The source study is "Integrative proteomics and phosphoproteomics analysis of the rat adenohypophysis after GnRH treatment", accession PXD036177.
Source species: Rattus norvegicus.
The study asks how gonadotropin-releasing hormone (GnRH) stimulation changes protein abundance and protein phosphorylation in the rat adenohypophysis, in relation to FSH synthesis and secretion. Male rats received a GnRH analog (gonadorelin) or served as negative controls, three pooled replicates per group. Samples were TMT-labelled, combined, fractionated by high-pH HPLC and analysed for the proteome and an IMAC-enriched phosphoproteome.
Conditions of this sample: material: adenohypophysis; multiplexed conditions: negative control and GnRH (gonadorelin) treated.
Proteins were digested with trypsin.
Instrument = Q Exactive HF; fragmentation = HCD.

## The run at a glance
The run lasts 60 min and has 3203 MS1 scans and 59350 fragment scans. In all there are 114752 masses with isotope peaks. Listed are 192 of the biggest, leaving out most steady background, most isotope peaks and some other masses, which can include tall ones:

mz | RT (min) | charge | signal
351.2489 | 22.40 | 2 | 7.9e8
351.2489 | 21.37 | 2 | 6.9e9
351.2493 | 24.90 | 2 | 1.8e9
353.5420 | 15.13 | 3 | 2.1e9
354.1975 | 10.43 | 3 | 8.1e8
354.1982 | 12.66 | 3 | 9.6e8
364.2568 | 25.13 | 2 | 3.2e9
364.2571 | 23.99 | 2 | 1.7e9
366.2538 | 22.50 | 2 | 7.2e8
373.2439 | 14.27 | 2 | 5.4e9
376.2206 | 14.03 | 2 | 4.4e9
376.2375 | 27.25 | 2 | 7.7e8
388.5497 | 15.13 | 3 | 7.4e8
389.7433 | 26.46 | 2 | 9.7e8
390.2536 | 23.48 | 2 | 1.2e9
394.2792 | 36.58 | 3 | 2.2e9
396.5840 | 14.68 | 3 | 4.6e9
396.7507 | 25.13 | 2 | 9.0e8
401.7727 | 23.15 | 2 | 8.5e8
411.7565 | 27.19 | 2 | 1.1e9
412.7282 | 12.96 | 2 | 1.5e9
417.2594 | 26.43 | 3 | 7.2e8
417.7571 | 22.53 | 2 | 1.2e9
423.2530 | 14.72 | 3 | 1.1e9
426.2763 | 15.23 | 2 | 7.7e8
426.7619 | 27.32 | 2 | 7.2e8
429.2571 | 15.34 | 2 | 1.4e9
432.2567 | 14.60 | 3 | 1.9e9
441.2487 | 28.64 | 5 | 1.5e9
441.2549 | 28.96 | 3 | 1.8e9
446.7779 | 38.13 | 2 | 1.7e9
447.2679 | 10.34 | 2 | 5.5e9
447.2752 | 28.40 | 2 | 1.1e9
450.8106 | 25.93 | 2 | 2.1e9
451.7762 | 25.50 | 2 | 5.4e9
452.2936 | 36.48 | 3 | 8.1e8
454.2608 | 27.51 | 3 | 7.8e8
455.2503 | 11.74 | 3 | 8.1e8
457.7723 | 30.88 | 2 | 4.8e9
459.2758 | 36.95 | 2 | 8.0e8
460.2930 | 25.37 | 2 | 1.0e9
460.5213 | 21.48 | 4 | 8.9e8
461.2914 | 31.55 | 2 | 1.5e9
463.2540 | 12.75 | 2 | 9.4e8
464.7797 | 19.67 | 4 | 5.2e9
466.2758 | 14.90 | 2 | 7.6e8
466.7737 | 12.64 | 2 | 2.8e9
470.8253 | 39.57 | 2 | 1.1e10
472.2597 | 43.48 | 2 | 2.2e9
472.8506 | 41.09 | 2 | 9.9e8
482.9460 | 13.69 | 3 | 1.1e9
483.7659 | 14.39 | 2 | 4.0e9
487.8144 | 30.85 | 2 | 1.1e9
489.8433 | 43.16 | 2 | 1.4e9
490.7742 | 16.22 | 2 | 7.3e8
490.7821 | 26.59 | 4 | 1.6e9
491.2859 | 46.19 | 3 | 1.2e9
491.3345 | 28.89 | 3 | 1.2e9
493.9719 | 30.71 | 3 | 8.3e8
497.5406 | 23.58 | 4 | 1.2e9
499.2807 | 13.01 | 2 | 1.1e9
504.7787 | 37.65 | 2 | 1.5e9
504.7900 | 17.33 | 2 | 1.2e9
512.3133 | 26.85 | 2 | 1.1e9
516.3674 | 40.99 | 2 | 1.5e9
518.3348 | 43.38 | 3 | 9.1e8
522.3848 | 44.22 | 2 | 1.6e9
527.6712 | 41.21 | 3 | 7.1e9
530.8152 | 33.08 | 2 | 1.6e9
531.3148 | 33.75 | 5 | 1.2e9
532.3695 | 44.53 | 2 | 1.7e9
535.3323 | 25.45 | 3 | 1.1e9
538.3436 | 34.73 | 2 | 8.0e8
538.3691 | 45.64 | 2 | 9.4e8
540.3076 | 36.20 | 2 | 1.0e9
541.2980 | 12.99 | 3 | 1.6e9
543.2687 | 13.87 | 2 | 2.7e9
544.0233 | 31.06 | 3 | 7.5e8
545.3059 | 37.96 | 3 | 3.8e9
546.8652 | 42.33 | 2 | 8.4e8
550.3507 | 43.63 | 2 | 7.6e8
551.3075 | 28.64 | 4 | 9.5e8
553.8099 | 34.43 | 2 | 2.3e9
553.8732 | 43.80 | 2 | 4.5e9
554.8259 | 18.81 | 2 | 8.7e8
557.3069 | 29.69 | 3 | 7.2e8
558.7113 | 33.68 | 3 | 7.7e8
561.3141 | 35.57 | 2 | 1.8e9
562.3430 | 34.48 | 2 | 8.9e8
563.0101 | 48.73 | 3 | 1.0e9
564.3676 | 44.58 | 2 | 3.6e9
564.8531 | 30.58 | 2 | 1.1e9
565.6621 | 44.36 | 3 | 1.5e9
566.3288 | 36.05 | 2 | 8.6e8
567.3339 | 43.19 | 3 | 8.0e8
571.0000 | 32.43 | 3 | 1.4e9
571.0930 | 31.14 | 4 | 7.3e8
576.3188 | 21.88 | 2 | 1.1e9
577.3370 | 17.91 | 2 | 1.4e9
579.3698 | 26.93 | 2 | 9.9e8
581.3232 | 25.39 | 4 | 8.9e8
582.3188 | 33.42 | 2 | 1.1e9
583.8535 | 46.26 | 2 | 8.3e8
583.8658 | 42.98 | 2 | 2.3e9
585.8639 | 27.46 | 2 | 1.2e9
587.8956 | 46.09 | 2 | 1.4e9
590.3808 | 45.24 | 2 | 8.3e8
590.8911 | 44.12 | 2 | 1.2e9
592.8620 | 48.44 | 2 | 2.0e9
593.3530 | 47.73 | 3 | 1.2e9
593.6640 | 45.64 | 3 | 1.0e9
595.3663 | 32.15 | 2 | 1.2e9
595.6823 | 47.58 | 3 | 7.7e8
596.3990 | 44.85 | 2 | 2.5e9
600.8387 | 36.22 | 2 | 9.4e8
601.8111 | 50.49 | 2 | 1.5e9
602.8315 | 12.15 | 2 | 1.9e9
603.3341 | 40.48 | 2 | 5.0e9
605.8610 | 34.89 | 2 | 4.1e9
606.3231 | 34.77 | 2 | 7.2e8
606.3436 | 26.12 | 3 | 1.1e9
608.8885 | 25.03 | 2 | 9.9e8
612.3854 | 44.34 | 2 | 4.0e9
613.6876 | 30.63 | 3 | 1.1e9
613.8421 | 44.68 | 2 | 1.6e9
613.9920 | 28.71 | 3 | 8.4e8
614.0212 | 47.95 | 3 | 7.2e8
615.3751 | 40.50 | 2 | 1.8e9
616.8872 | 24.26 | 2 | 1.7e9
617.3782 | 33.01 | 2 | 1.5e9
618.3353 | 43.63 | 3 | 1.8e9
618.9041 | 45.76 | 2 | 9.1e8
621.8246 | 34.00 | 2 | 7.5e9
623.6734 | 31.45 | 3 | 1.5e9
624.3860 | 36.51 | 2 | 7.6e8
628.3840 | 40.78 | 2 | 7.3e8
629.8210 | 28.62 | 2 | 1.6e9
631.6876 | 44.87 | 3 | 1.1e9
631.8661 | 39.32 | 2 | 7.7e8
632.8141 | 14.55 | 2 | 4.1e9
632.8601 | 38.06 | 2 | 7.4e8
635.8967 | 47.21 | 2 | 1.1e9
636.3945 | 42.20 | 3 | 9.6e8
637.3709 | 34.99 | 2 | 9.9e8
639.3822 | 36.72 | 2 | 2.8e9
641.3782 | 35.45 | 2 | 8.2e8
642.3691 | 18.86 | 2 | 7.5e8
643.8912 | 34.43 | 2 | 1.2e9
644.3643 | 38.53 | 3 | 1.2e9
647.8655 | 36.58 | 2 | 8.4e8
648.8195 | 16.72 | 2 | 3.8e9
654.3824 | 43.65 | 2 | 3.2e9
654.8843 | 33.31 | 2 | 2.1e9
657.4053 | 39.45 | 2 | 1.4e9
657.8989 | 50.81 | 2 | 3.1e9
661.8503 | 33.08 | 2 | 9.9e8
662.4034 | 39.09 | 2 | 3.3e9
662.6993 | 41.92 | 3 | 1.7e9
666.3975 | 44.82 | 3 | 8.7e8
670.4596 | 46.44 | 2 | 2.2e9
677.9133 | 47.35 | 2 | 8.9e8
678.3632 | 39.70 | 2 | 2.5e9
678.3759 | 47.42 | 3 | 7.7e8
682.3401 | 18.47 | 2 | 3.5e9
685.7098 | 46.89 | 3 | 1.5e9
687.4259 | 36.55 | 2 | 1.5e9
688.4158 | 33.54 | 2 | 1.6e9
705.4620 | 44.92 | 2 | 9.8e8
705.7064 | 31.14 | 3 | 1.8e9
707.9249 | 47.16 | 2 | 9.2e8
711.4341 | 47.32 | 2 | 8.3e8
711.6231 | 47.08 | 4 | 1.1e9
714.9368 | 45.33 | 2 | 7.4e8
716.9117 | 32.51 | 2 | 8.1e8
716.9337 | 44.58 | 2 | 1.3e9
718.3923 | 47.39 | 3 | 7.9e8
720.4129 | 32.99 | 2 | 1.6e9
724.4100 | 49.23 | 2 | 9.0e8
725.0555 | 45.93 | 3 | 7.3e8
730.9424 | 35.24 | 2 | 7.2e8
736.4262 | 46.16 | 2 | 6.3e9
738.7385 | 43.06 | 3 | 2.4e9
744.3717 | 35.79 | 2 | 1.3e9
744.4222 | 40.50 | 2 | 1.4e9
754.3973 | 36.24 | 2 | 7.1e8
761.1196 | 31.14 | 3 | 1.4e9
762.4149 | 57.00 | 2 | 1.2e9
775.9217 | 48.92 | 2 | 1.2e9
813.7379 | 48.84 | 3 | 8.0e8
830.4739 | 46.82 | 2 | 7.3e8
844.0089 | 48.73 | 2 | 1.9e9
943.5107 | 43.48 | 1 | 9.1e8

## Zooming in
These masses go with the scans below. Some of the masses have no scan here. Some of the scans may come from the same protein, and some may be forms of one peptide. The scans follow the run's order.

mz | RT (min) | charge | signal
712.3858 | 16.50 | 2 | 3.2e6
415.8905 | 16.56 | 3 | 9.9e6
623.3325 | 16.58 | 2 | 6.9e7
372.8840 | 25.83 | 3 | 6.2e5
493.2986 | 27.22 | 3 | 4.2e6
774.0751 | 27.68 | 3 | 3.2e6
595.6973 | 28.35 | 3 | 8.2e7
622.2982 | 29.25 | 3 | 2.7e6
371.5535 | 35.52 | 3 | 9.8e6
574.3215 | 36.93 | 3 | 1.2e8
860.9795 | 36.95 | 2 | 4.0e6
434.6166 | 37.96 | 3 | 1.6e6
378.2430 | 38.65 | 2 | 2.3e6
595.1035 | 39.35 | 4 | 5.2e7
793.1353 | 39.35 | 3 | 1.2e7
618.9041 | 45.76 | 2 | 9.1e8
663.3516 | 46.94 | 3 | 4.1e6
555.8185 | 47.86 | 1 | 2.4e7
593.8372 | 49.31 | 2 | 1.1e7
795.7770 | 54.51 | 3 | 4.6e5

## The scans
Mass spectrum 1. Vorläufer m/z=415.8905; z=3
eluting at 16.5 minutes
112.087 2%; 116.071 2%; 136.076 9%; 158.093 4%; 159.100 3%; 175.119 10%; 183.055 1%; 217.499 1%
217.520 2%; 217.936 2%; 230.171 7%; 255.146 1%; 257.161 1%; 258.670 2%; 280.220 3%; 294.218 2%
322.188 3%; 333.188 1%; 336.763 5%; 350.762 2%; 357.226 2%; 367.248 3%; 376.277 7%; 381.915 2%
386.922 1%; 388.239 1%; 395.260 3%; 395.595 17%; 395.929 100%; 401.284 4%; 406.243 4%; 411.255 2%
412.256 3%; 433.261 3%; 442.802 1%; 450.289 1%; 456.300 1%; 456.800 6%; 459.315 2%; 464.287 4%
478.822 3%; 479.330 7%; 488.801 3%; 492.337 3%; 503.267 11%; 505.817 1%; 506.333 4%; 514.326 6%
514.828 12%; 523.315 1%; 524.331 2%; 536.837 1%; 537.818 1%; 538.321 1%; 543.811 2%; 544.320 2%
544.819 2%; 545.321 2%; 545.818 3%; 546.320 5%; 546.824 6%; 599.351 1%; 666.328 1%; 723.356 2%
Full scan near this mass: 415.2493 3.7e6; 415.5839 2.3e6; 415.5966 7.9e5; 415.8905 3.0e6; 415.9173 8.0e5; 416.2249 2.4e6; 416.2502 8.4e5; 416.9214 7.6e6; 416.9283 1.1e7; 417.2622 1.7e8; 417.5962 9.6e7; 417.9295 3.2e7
Annotation: 376.277 -> y1, 523.315 -> y2, 388.239 -> b2, 503.267 -> b3, 666.328 -> b4, 723.356 -> b5, 459.315 -> y2-CH4SO, 136.076 -> Y immonium, 230.171 -> intact tag
Sequence: [TMT6plex]-ASDYGM[Oxidation]K[TMT6plex]
Reliability: 90%
Other possibilities: none close
Protein: Malectin (Mlec, Q5FVQ4)

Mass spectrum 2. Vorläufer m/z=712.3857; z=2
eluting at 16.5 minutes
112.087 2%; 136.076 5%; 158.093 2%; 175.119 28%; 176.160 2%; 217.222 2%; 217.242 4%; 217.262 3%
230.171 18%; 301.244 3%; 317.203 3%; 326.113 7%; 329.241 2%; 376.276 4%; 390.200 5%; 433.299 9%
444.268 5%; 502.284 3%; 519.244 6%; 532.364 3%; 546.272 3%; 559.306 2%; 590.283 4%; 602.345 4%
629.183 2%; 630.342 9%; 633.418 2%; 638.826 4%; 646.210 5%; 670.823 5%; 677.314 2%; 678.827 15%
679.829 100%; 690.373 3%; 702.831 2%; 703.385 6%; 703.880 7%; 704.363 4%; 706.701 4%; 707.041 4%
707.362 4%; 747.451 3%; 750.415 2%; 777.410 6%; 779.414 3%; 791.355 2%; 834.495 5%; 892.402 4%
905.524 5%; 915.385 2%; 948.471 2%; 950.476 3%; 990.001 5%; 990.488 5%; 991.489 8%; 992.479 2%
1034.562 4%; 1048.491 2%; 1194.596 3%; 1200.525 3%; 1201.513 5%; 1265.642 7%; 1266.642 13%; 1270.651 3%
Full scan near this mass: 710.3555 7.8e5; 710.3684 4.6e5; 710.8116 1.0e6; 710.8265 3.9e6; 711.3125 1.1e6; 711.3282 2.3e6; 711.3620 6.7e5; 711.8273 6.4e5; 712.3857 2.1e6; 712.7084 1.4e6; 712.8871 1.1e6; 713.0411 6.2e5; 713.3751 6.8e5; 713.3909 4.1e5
Annotation: 376.276 -> y1, 433.299 -> y2, 532.364 -> y3, 633.418 -> y4, 747.451 -> y5, 834.495 -> y6, 905.524 -> y7, 1034.562 -> y8, 390.200 -> b1, 519.244 -> b2, 590.283 -> b3, 677.314 -> b4, 791.355 -> b5, 892.402 -> b6, 1048.491 -> b8, 444.268 -> y7-H2O 2+, 703.385 -> precursor-H2O 2+, 703.880 -> precursor-NH3 2+, 230.171 -> intact tag
Sequence: [TMT6plex]-C[Carbamidomethyl]EASNTVGK[TMT6plex]
Reliability: 99%
Other possibilities: none close
Protein: Cell adhesion molecule 1 (Cadm1, A0ABK0L8B4)

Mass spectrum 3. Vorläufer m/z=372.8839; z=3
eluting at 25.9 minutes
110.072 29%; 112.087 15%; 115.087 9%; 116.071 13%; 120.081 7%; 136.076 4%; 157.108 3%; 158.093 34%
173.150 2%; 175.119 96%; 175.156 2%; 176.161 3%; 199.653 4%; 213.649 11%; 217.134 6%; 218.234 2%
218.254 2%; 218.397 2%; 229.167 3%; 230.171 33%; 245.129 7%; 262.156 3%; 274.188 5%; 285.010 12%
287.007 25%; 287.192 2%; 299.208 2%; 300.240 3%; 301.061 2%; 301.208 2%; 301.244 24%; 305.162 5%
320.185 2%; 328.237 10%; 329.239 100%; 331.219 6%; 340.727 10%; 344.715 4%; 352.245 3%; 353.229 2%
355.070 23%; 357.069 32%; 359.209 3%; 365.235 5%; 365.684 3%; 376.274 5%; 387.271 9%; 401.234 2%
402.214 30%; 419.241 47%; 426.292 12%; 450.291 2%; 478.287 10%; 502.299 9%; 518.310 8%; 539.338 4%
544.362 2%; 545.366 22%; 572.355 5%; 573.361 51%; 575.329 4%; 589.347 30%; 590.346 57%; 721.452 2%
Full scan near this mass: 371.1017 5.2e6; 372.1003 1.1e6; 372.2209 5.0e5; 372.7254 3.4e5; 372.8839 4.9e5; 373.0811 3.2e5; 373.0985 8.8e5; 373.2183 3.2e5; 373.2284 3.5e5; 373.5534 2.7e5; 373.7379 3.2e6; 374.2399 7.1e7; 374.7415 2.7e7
Annotation: 175.119 -> y1, 274.188 -> y2, 387.271 -> y3, 502.299 -> y4, 320.185 -> y5 2+, 331.219 -> b1, 478.287 -> b2, 157.108 -> y1-H2O, 158.093 -> y1-NH3, 450.291 -> a2, 110.072 -> H immonium, 112.087 -> R-NH3 immonium, 120.081 -> F immonium, 230.171 -> intact tag
Sequence: [TMT6plex]-TFHDLVR
Reliability: 99%
Other possibilities: none close
Protein: Ras-related protein M-Ras (Mras, P97538)

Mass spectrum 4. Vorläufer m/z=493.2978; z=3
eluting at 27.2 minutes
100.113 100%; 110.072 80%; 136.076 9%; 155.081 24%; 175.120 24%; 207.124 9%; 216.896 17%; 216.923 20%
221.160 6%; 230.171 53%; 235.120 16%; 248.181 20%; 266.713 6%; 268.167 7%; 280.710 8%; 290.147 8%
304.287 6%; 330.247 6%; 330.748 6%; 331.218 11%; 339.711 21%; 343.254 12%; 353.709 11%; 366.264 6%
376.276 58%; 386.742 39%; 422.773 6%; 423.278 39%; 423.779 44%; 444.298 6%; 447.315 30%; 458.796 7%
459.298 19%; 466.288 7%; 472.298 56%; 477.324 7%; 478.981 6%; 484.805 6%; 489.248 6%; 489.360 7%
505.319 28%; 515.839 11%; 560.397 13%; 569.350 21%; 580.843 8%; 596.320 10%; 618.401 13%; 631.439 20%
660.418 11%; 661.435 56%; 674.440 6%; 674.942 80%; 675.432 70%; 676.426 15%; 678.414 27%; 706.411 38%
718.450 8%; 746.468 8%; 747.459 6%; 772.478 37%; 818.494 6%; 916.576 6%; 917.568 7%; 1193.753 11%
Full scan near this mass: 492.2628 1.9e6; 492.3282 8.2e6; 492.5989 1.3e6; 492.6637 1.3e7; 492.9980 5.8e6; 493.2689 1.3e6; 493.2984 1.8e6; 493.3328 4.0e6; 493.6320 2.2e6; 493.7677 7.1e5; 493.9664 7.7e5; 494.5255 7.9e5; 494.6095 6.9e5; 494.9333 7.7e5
Annotation: 376.276 -> y1, 505.319 -> y2, 618.401 -> y3, 772.478 -> y5, 386.742 -> y5 2+, 343.254 -> b1, 472.298 -> b2, 569.350 -> b3, 706.411 -> b4, 353.709 -> b4 2+, 444.298 -> a2, 678.414 -> a4, 268.167 -> internal PGL, 110.072 -> H immonium, 230.171 -> intact tag
Sequence: [TMT6plex]-LQ[Deamidated]PHPGLEK[TMT6plex]
Reliability: 99%
Other possibilities: none close
Protein: Malectin (Mlec, Q5FVQ4)

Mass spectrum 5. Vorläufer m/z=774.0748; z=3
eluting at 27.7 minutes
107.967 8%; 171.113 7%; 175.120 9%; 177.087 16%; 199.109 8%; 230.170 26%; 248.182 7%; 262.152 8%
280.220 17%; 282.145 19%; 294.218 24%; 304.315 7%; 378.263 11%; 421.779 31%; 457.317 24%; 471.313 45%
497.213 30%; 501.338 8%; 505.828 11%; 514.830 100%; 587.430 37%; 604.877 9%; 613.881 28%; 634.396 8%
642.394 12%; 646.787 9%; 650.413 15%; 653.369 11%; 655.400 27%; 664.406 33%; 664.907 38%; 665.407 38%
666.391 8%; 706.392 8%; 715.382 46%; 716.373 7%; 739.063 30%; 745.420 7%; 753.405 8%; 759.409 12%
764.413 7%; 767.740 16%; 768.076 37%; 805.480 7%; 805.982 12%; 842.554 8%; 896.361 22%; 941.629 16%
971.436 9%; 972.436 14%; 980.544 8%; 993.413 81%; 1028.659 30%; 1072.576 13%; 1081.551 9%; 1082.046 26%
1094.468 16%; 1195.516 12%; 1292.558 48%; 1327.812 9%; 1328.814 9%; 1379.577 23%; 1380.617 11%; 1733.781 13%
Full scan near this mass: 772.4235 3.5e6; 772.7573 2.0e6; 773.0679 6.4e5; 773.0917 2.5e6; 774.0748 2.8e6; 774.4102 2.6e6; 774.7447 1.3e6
Annotation: 177.087 -> y2, 896.361 -> y9, 993.413 -> y10, 1094.468 -> y11, 1195.516 -> y12, 1292.558 -> y13, 1379.577 -> y14, 1733.781 -> y18, 587.430 -> b1, 294.218 -> b1 2+, 378.263 -> b3 2+, 842.554 -> b4, 421.779 -> b4 2+, 941.629 -> b5, 471.313 -> b5 2+, 1028.659 -> b6, 514.830 -> b6 2+, 613.881 -> b8 2+, 1327.812 -> b9, 664.406 -> b9 2+, 1072.576 -> b17 2+, 505.828 -> b6-H2O 2+, 604.877 -> b8-H2O 2+, 655.400 -> b9-H2O 2+, 768.076 -> precursor-H2O 3+, 171.113 -> internal PT-CO, 199.109 -> internal PT, 282.145 -> internal PPS, 230.170 -> intact tag, 664.907 -> b9 2+ isotope, 665.407 -> b9 2+ 2nd isotope, 1328.814 -> b9 isotope
Sequence: [TMT6plex]-K[TMT6plex]PASVSPTTPPSPTEGEAS and a sodium ion in place of a proton (+21.982 Da), position not fixed by the fragments
Reliability: 90%
Other possibilities: none close
Protein: Cytoplasmic dynein 1 light intermediate chain 1 (Dync1li1, Q9QXU8)

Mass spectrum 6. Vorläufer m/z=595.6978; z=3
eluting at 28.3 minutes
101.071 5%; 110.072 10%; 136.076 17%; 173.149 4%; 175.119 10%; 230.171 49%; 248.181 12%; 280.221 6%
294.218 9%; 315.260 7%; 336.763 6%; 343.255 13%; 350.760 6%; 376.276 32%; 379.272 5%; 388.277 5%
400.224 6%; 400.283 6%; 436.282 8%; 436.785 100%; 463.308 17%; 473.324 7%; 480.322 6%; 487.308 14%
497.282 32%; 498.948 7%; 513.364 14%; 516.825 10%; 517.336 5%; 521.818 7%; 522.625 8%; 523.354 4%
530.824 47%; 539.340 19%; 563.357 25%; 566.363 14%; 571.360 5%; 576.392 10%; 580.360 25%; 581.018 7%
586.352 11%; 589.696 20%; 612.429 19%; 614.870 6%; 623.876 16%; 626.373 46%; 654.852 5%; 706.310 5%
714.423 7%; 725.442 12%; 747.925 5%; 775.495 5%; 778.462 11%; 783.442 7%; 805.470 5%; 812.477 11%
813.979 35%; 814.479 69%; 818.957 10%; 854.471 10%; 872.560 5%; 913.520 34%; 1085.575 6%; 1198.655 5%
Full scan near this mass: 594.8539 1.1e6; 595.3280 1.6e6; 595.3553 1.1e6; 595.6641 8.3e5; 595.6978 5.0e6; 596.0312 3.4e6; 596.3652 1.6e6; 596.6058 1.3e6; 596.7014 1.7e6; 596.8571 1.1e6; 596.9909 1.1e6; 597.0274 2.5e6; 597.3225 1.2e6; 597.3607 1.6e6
Annotation: 376.276 -> y1, 539.340 -> y2, 626.373 -> y3, 725.442 -> y4, 812.477 -> y5, 913.520 -> y6, 1085.575 -> y8, 1198.655 -> y9, 400.224 -> y9 3+, 294.218 -> b1 2+, 350.760 -> b2 2+, 379.272 -> b3 2+, 872.560 -> b4, 436.785 -> b4 2+, 487.308 -> b5 2+, 530.824 -> b6 2+, 580.360 -> b7 2+, 623.876 -> b8 2+, 521.818 -> b6-H2O 2+, 571.360 -> b7-H2O 2+, 614.870 -> b8-H2O 2+, 589.696 -> precursor-H2O 3+, 136.076 -> Y immonium, 230.171 -> intact tag
Sequence: [TMT6plex]-K[TMT6plex]IGDTSVSYK[TMT6plex]
Reliability: 99%
Other possibilities: none close
Protein: Lamin-B1 (Lmnb1, P70615)

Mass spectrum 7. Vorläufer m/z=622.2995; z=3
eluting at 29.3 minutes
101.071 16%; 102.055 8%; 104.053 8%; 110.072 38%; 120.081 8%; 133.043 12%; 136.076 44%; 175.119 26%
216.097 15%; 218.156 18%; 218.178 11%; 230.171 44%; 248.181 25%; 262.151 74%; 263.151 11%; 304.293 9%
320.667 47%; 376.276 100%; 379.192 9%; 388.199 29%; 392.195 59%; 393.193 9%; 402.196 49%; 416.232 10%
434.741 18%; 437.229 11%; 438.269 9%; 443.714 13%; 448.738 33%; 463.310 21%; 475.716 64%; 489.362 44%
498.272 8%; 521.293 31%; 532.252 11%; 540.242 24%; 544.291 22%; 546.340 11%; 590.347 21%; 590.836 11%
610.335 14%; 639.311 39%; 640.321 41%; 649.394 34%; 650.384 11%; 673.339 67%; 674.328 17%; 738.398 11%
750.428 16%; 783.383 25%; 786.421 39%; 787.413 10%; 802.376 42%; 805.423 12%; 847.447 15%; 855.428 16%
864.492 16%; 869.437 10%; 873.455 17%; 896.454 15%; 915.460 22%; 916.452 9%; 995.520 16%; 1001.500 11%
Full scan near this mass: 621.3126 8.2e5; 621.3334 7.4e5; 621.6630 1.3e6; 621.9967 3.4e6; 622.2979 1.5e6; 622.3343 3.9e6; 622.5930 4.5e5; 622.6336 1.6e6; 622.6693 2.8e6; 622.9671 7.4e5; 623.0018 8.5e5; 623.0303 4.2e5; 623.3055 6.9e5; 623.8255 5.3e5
Annotation: 175.119 -> y1, 262.151 -> y2, 540.242 -> y4, 639.311 -> y5, 802.376 -> y6, 915.460 -> y7, 438.269 -> b2, 263.151 -> b3 2+, 640.321 -> b4, 320.667 -> b4 2+, 402.196 -> b5 2+, 475.716 -> b6 2+, 532.252 -> b7 2+, 393.193 -> b5-H2O 2+, 104.053 -> M immonium, 110.072 -> H immonium, 136.076 -> Y immonium, 230.171 -> intact tag
Sequence: [TMT6plex]-AHSDYM[Oxidation]LYVYDSR
Reliability: 99%
Other possibilities: none close
Protein: Cell adhesion molecule 1 (Cadm1, A0ABK0L8B4)

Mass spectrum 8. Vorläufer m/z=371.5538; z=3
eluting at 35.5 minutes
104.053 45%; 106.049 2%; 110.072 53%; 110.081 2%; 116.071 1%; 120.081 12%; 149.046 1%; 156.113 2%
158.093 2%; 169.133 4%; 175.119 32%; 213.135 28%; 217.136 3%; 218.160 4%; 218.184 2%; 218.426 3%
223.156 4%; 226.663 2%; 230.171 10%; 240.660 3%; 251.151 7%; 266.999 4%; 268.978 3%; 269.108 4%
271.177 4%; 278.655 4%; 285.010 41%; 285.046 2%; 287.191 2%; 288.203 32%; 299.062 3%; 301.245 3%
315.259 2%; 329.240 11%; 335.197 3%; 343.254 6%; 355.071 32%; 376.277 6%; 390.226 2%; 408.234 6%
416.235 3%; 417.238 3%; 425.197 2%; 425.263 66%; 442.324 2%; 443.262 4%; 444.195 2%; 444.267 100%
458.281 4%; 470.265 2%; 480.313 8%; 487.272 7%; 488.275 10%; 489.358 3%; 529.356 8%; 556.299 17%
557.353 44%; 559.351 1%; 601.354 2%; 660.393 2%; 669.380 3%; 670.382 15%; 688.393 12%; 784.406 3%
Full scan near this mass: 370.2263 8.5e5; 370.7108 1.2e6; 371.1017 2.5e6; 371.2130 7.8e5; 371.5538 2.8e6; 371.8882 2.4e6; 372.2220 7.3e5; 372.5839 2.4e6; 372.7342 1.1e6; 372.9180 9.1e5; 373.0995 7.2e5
Annotation: 175.119 -> y1, 288.203 -> y2, 425.263 -> y3, 213.135 -> y3 2+, 556.299 -> y4, 278.655 -> y4 2+, 669.380 -> y5, 335.197 -> y5 2+, 784.406 -> y6, 329.240 -> b1, 444.267 -> b2, 557.353 -> b3, 688.393 -> b4, 158.093 -> y1-NH3, 271.177 -> y2-NH3, 408.234 -> y3-NH3, 670.382 -> b4-H2O, 301.245 -> a1, 529.356 -> a3, 660.393 -> a4, 223.156 -> internal HL-CO, 251.151 -> internal HL, 269.108 -> internal MH, 104.053 -> M immonium, 110.072 -> H immonium, 230.171 -> intact tag
Sequence: [TMT6plex]-VDLMHLR
Reliability: 99%
Other possibilities: none close
Protein: Ras-related protein M-Ras (Mras, P97538)

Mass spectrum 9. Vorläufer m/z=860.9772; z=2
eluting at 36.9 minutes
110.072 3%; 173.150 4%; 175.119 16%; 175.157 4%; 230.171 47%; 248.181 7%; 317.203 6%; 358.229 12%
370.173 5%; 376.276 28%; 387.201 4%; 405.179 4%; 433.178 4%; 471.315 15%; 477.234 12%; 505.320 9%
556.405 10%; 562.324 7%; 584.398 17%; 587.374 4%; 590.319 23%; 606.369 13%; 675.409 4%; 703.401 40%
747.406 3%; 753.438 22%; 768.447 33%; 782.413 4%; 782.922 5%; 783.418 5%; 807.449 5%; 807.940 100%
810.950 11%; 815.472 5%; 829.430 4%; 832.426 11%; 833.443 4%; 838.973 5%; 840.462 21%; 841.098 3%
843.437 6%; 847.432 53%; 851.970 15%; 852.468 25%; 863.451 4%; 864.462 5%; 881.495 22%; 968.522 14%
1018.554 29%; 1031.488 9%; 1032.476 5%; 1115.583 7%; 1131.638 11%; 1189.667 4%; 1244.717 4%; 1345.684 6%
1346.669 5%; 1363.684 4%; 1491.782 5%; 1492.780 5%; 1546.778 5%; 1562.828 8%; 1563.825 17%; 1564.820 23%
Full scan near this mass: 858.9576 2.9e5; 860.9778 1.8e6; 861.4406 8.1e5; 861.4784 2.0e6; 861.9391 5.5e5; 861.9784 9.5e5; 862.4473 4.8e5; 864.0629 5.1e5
Annotation: 376.276 -> y1, 505.320 -> y2, 606.369 -> y3, 753.438 -> y4, 881.495 -> y5, 1018.554 -> y6, 1131.638 -> y7, 1244.717 -> y8, 317.203 -> b1, 477.234 -> b2, 590.319 -> b3, 703.401 -> b4, 840.462 -> b5, 968.522 -> b6, 1115.583 -> b7, 1345.684 -> b9, 864.462 -> y5-NH3, 562.324 -> a3, 675.409 -> a4, 851.970 -> precursor-H2O 2+, 852.468 -> precursor-NH3 2+, 110.072 -> H immonium, 230.171 -> intact tag
Sequence: [TMT6plex]-SC[Carbamidomethyl]LLHQFTEK[TMT6plex]
Reliability: 99%
Other possibilities: none close
Protein: Ras-related protein Rab-14 (Rab14, P61107)

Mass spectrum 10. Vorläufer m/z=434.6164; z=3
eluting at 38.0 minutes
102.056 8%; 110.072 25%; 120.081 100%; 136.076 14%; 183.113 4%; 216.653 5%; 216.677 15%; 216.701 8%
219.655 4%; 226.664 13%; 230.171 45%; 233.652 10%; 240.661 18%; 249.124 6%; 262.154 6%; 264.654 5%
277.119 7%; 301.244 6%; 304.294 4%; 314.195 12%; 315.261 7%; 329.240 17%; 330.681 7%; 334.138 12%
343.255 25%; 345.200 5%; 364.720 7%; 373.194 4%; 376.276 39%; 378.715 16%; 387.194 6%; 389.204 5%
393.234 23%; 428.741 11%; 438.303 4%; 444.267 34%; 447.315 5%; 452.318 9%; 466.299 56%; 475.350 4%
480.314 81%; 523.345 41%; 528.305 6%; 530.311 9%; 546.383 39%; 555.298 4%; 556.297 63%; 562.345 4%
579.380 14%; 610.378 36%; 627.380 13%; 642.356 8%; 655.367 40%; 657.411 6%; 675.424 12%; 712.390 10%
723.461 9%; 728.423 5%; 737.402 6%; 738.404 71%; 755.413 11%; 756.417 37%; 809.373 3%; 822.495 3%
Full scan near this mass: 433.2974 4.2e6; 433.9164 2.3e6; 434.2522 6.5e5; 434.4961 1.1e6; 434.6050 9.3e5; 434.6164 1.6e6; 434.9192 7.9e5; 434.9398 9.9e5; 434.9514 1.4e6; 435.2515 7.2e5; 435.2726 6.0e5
Annotation: 376.276 -> y1, 523.345 -> y2, 610.378 -> y3, 723.461 -> y4, 329.240 -> b1, 466.299 -> b2, 233.652 -> b2 2+, 579.380 -> b3, 301.244 -> a1, 438.303 -> a2, 110.072 -> H immonium, 120.081 -> F immonium, 230.171 -> intact tag
Sequence: [TMT6plex]-VHIISFK[TMT6plex]
Reliability: 99%
Other possibilities: none close
Protein: Glycine amidinotransferase, mitochondrial (Gatm, P50442)

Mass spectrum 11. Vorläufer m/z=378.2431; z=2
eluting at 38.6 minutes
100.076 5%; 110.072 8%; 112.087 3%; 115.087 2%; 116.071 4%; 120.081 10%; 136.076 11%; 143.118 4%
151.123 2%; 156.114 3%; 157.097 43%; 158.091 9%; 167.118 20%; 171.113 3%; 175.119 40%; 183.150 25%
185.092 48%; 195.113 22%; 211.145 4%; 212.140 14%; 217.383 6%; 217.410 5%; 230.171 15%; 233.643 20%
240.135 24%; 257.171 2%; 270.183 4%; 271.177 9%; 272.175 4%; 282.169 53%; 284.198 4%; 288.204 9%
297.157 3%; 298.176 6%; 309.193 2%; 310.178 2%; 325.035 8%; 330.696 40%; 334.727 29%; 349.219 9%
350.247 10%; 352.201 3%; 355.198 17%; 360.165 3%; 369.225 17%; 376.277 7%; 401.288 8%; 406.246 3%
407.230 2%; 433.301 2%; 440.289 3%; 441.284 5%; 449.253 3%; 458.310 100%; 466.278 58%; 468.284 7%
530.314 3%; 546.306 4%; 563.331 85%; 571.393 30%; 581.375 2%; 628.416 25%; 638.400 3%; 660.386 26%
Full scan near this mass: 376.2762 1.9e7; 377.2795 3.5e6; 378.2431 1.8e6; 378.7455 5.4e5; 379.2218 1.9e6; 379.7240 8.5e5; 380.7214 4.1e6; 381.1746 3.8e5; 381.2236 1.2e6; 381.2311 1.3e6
Annotation: 175.119 -> y1, 288.204 -> y2, 401.288 -> y3, 571.393 -> y5, 185.092 -> b2, 355.198 -> b4, 468.284 -> b5, 158.091 -> y1-NH3, 271.177 -> y2-NH3, 157.097 -> a2, 440.289 -> a5, 284.198 -> internal VAL, 112.087 -> R-NH3 immonium
Sequence: [Acetyl]-AAVALLR
Reliability: 50%
Other possibilities: none close
Protein: Malectin (Mlec, Q5FVQ4), if the peptide is right

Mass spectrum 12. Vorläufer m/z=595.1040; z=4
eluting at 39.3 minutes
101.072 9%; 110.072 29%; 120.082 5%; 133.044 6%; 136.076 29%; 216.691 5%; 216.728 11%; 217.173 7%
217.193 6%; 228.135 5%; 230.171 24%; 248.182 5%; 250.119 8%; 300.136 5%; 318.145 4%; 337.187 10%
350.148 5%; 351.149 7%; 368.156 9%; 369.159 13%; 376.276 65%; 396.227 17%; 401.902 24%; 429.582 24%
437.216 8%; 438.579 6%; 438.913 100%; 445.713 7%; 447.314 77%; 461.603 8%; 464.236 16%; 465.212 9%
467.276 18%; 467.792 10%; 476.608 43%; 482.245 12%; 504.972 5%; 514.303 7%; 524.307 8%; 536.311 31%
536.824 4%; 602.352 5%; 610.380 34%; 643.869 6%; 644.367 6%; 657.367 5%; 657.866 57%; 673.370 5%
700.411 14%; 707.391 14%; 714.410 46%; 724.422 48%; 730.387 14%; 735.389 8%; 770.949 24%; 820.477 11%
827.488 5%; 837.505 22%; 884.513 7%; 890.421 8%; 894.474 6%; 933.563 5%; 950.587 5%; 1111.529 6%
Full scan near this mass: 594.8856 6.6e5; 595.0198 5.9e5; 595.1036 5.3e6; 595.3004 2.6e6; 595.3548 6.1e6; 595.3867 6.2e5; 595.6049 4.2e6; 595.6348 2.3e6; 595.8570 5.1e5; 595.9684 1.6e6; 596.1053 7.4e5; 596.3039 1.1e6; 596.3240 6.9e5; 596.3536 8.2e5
Annotation: 376.276 -> y1, 447.314 -> y2, 610.380 -> y3, 724.422 -> y4, 837.505 -> y5, 950.587 -> y6, 467.792 -> b4 2+, 396.227 -> b6 3+, 657.866 -> b7 2+, 438.913 -> b7 3+, 714.410 -> b8 2+, 476.608 -> b8 3+, 770.949 -> b9 2+, 514.303 -> b9 3+, 827.488 -> b10 2+, 884.513 -> b11 2+, 644.367 -> b12 3+, 707.391 -> y4-NH3, 820.477 -> y5-NH3, 933.563 -> y6-NH3, 228.135 -> internal LN, 101.072 -> Q immonium, 110.072 -> H immonium, 120.082 -> F immonium, 136.076 -> Y immonium, 230.171 -> intact tag
Sequence: [TMT6plex]-FK[TMT6plex]AEHDQLLLNYAK[TMT6plex]
Reliability: 99%
Other possibilities: none close
Protein: Lamin-B1 (Lmnb1, P70615)

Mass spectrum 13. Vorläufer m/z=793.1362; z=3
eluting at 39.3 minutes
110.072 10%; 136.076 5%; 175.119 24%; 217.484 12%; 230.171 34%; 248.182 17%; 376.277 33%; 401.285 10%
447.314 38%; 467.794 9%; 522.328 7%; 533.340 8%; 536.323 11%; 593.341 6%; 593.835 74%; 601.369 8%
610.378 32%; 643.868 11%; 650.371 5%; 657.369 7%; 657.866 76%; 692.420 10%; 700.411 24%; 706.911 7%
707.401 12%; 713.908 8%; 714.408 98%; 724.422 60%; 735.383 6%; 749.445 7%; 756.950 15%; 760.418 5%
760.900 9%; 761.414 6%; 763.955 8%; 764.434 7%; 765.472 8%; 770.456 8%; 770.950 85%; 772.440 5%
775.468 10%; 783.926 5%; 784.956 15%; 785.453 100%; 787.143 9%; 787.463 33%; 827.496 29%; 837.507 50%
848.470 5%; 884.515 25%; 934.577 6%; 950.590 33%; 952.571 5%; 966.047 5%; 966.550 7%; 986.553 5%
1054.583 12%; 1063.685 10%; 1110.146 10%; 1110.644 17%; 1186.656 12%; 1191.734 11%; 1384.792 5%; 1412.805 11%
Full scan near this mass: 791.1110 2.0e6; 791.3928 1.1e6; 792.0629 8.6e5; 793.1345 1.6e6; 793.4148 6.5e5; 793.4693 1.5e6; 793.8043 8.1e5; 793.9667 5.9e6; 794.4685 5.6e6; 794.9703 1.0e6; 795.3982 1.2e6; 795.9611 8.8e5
The same neutral mass as scan 12, at another charge and at about the same time. The peaks in common include scan 12's b10 2+, b11 2+, y1, y2, y3, y4, y5 and y6.
Annotation: 376.277 -> y1, 447.314 -> y2, 610.378 -> y3, 724.422 -> y4, 837.507 -> y5, 950.590 -> y6, 1063.685 -> y7, 1191.734 -> y8, 934.577 -> b4, 467.794 -> b4 2+, 536.323 -> b5 2+, 1186.656 -> b6, 593.835 -> b6 2+, 657.866 -> b7 2+, 714.408 -> b8 2+, 770.950 -> b9 2+, 827.496 -> b10 2+, 884.515 -> b11 2+, 966.047 -> b12 2+, 707.401 -> y4-NH3, 713.908 -> y10-NH3 2+, 787.463 -> precursor-NH3 3+, 110.072 -> H immonium, 136.076 -> Y immonium, 230.171 -> intact tag, 966.550 -> b12 2+ isotope
Sequence: [TMT6plex]-FK[TMT6plex]AEHDQLLLNYAK[TMT6plex]
Reliability: 99%
Other possibilities: none close
Protein: Lamin-B1 (Lmnb1, P70615)

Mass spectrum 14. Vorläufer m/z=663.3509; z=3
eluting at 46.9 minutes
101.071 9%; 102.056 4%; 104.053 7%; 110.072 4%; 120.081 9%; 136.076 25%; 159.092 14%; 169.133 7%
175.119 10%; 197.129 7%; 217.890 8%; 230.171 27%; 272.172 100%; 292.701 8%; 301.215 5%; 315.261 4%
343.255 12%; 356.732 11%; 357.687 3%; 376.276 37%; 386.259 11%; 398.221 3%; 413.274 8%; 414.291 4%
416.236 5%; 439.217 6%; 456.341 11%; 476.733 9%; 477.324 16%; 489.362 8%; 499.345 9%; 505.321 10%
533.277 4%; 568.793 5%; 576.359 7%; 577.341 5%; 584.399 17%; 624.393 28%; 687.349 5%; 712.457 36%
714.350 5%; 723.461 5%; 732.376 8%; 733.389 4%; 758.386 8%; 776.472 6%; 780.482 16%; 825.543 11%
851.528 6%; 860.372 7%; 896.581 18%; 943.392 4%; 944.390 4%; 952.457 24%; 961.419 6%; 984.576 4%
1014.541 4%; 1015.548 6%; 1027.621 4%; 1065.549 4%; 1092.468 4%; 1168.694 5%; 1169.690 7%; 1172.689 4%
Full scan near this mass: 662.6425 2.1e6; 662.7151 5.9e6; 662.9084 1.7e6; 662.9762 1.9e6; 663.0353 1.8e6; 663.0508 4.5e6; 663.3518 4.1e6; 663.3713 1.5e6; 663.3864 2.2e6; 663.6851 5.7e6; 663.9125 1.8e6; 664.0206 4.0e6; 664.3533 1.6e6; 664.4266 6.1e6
Annotation: 175.119 -> y1, 272.172 -> y2, 860.372 -> y8, 961.419 -> y9, 1092.468 -> y10, 343.255 -> b1, 456.341 -> b2, 584.399 -> b3, 712.457 -> b4, 825.543 -> b5, 896.581 -> b6, 1027.621 -> b7, 944.390 -> y9-NH3, 315.261 -> a1, 101.071 -> Q immonium, 102.056 -> E immonium, 104.053 -> M immonium, 230.171 -> intact tag
Sequence: [TMT6plex]-LLQQLAMTGTEEGDPR
Reliability: 99%
Other possibilities: none close
Protein: GTPase activating protein and VPS9 domains 1 (Gapvd1, A0A8I5Y674)

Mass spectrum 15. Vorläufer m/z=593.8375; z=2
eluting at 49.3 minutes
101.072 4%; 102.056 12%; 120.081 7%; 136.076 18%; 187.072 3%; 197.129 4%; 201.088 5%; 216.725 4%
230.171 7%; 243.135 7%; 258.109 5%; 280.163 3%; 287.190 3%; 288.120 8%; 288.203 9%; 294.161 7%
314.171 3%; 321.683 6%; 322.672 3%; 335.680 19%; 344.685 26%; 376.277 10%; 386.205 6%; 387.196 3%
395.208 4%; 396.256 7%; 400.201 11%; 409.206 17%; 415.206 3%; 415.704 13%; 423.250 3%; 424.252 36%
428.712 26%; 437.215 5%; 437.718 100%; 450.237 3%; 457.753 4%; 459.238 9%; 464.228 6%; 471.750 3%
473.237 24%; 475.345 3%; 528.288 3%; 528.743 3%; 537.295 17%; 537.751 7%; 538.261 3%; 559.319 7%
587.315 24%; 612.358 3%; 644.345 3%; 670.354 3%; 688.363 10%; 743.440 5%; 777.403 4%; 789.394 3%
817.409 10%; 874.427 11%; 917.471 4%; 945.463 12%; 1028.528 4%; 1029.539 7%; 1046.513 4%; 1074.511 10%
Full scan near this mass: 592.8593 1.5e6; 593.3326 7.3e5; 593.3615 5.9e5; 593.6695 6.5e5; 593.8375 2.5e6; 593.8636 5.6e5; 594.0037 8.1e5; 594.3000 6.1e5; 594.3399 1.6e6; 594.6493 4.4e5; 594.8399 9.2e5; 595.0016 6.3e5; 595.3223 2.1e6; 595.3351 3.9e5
Annotation: no ion series assigned
Sequence: no reliable match

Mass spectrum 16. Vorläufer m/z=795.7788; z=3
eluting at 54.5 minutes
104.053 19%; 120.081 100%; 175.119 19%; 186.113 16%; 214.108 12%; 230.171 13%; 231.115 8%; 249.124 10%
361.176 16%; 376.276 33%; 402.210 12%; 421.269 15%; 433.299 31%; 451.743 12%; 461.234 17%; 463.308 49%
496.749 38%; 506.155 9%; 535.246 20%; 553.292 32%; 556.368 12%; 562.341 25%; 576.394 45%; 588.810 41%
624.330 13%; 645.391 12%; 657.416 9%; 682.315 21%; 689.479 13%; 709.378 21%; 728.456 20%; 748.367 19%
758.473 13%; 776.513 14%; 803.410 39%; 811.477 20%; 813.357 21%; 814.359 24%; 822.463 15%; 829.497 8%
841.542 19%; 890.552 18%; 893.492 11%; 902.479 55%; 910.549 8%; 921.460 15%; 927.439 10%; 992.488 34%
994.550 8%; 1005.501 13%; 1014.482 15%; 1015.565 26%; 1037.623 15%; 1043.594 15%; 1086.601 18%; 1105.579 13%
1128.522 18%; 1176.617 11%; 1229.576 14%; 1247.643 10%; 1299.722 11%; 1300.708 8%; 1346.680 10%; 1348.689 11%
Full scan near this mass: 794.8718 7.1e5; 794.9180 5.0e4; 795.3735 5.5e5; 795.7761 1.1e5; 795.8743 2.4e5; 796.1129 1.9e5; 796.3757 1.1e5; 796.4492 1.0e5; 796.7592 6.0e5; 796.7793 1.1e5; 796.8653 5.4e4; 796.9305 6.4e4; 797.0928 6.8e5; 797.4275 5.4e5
Annotation: 376.276 -> y1, 463.308 -> y2, 576.394 -> y3, 689.479 -> y4, 776.513 -> y5, 890.552 -> y6, 1037.623 -> y7, 1299.722 -> y9, 803.410 -> b7, 902.479 -> b8, 1015.565 -> b9, 1086.601 -> b10, 1348.689 -> b12, 120.081 -> F immonium, 230.171 -> intact tag
Sequence: [TMT6plex]-AGATSEGVLAN[Deamidated]FFNSLLSK[TMT6plex]
Reliability: 90%
Other possibilities: [TMT6plex]-AGATSEGVLANFFNSLLSK[TMT6plex] with an M+1 precursor (5%)
The 1 Da shift has two readings: isotope or deamidation.
Protein: Cytoplasmic dynein 1 light intermediate chain 1 (Dync1li1, Q9QXU8)

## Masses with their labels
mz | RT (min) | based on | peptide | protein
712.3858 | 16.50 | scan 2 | [TMT6plex]-C[Carbamidomethyl]EASNTVGK[TMT6plex] | Cadm1
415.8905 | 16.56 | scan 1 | [TMT6plex]-ASDYGM[Oxidation]K[TMT6plex] | Mlec
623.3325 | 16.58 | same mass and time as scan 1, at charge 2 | [TMT6plex]-ASDYGM[Oxidation]K[TMT6plex] | Mlec
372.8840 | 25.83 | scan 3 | [TMT6plex]-TFHDLVR | Mras
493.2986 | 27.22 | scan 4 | [TMT6plex]-LQ[Deamidated]PHPGLEK[TMT6plex] | Mlec
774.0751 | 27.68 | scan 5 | [TMT6plex]-K[TMT6plex]PASVSPTTPPSPTEGEAS with a sodium ion in place of a proton (+21.982 Da) (unlocalised) | Dync1li1
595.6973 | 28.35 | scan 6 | [TMT6plex]-K[TMT6plex]IGDTSVSYK[TMT6plex] | Lmnb1
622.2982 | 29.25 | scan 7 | [TMT6plex]-AHSDYM[Oxidation]LYVYDSR | Cadm1
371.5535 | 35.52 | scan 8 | [TMT6plex]-VDLMHLR | Mras
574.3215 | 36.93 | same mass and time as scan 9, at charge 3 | [TMT6plex]-SC[Carbamidomethyl]LLHQFTEK[TMT6plex] | Rab14
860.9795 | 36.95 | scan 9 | [TMT6plex]-SC[Carbamidomethyl]LLHQFTEK[TMT6plex] | Rab14
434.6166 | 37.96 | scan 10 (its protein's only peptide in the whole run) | [TMT6plex]-VHIISFK[TMT6plex] | Gatm (rests on one peptide)
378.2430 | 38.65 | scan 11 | [Acetyl]-AAVALLR (uncertain) | Mlec, if the peptide is right
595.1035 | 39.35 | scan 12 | [TMT6plex]-FK[TMT6plex]AEHDQLLLNYAK[TMT6plex] | Lmnb1
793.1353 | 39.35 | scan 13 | [TMT6plex]-FK[TMT6plex]AEHDQLLLNYAK[TMT6plex] | Lmnb1
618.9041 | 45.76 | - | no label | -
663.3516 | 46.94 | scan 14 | [TMT6plex]-LLQQLAMTGTEEGDPR | Gapvd1
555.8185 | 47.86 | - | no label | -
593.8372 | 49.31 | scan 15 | no label | -
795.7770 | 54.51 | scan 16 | [TMT6plex]-AGATSEGVLAN[Deamidated]FFNSLLSK[TMT6plex] | Dync1li1

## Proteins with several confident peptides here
- Scans 1 and 4: 2 peptides of Malectin (Mlec, Q5FVQ4). These scans cover residues 78-84 and 220-228 of its 291 residues. Scan 11 may belong here too.
- Scans 2 and 7: 2 peptides of Cell adhesion molecule 1 (Cadm1, A0ABK0L8B4). These scans cover residues 316-337 of its 390 residues.
- Scans 3 and 8: 2 peptides of Ras-related protein M-Ras (Mras, P97538). These scans cover residues 128-134 and 167-173 of its 208 residues.
- Scans 5 and 16: 2 peptides of Cytoplasmic dynein 1 light intermediate chain 1 (Dync1li1, Q9QXU8). These scans cover residues 436-454 and 505-523 of its 523 residues.
- Scans 6, 12 and 13: 2 peptides of Lamin-B1 (Lmnb1, P70615). These scans cover residues 110-123 and 474-483 of its 587 residues.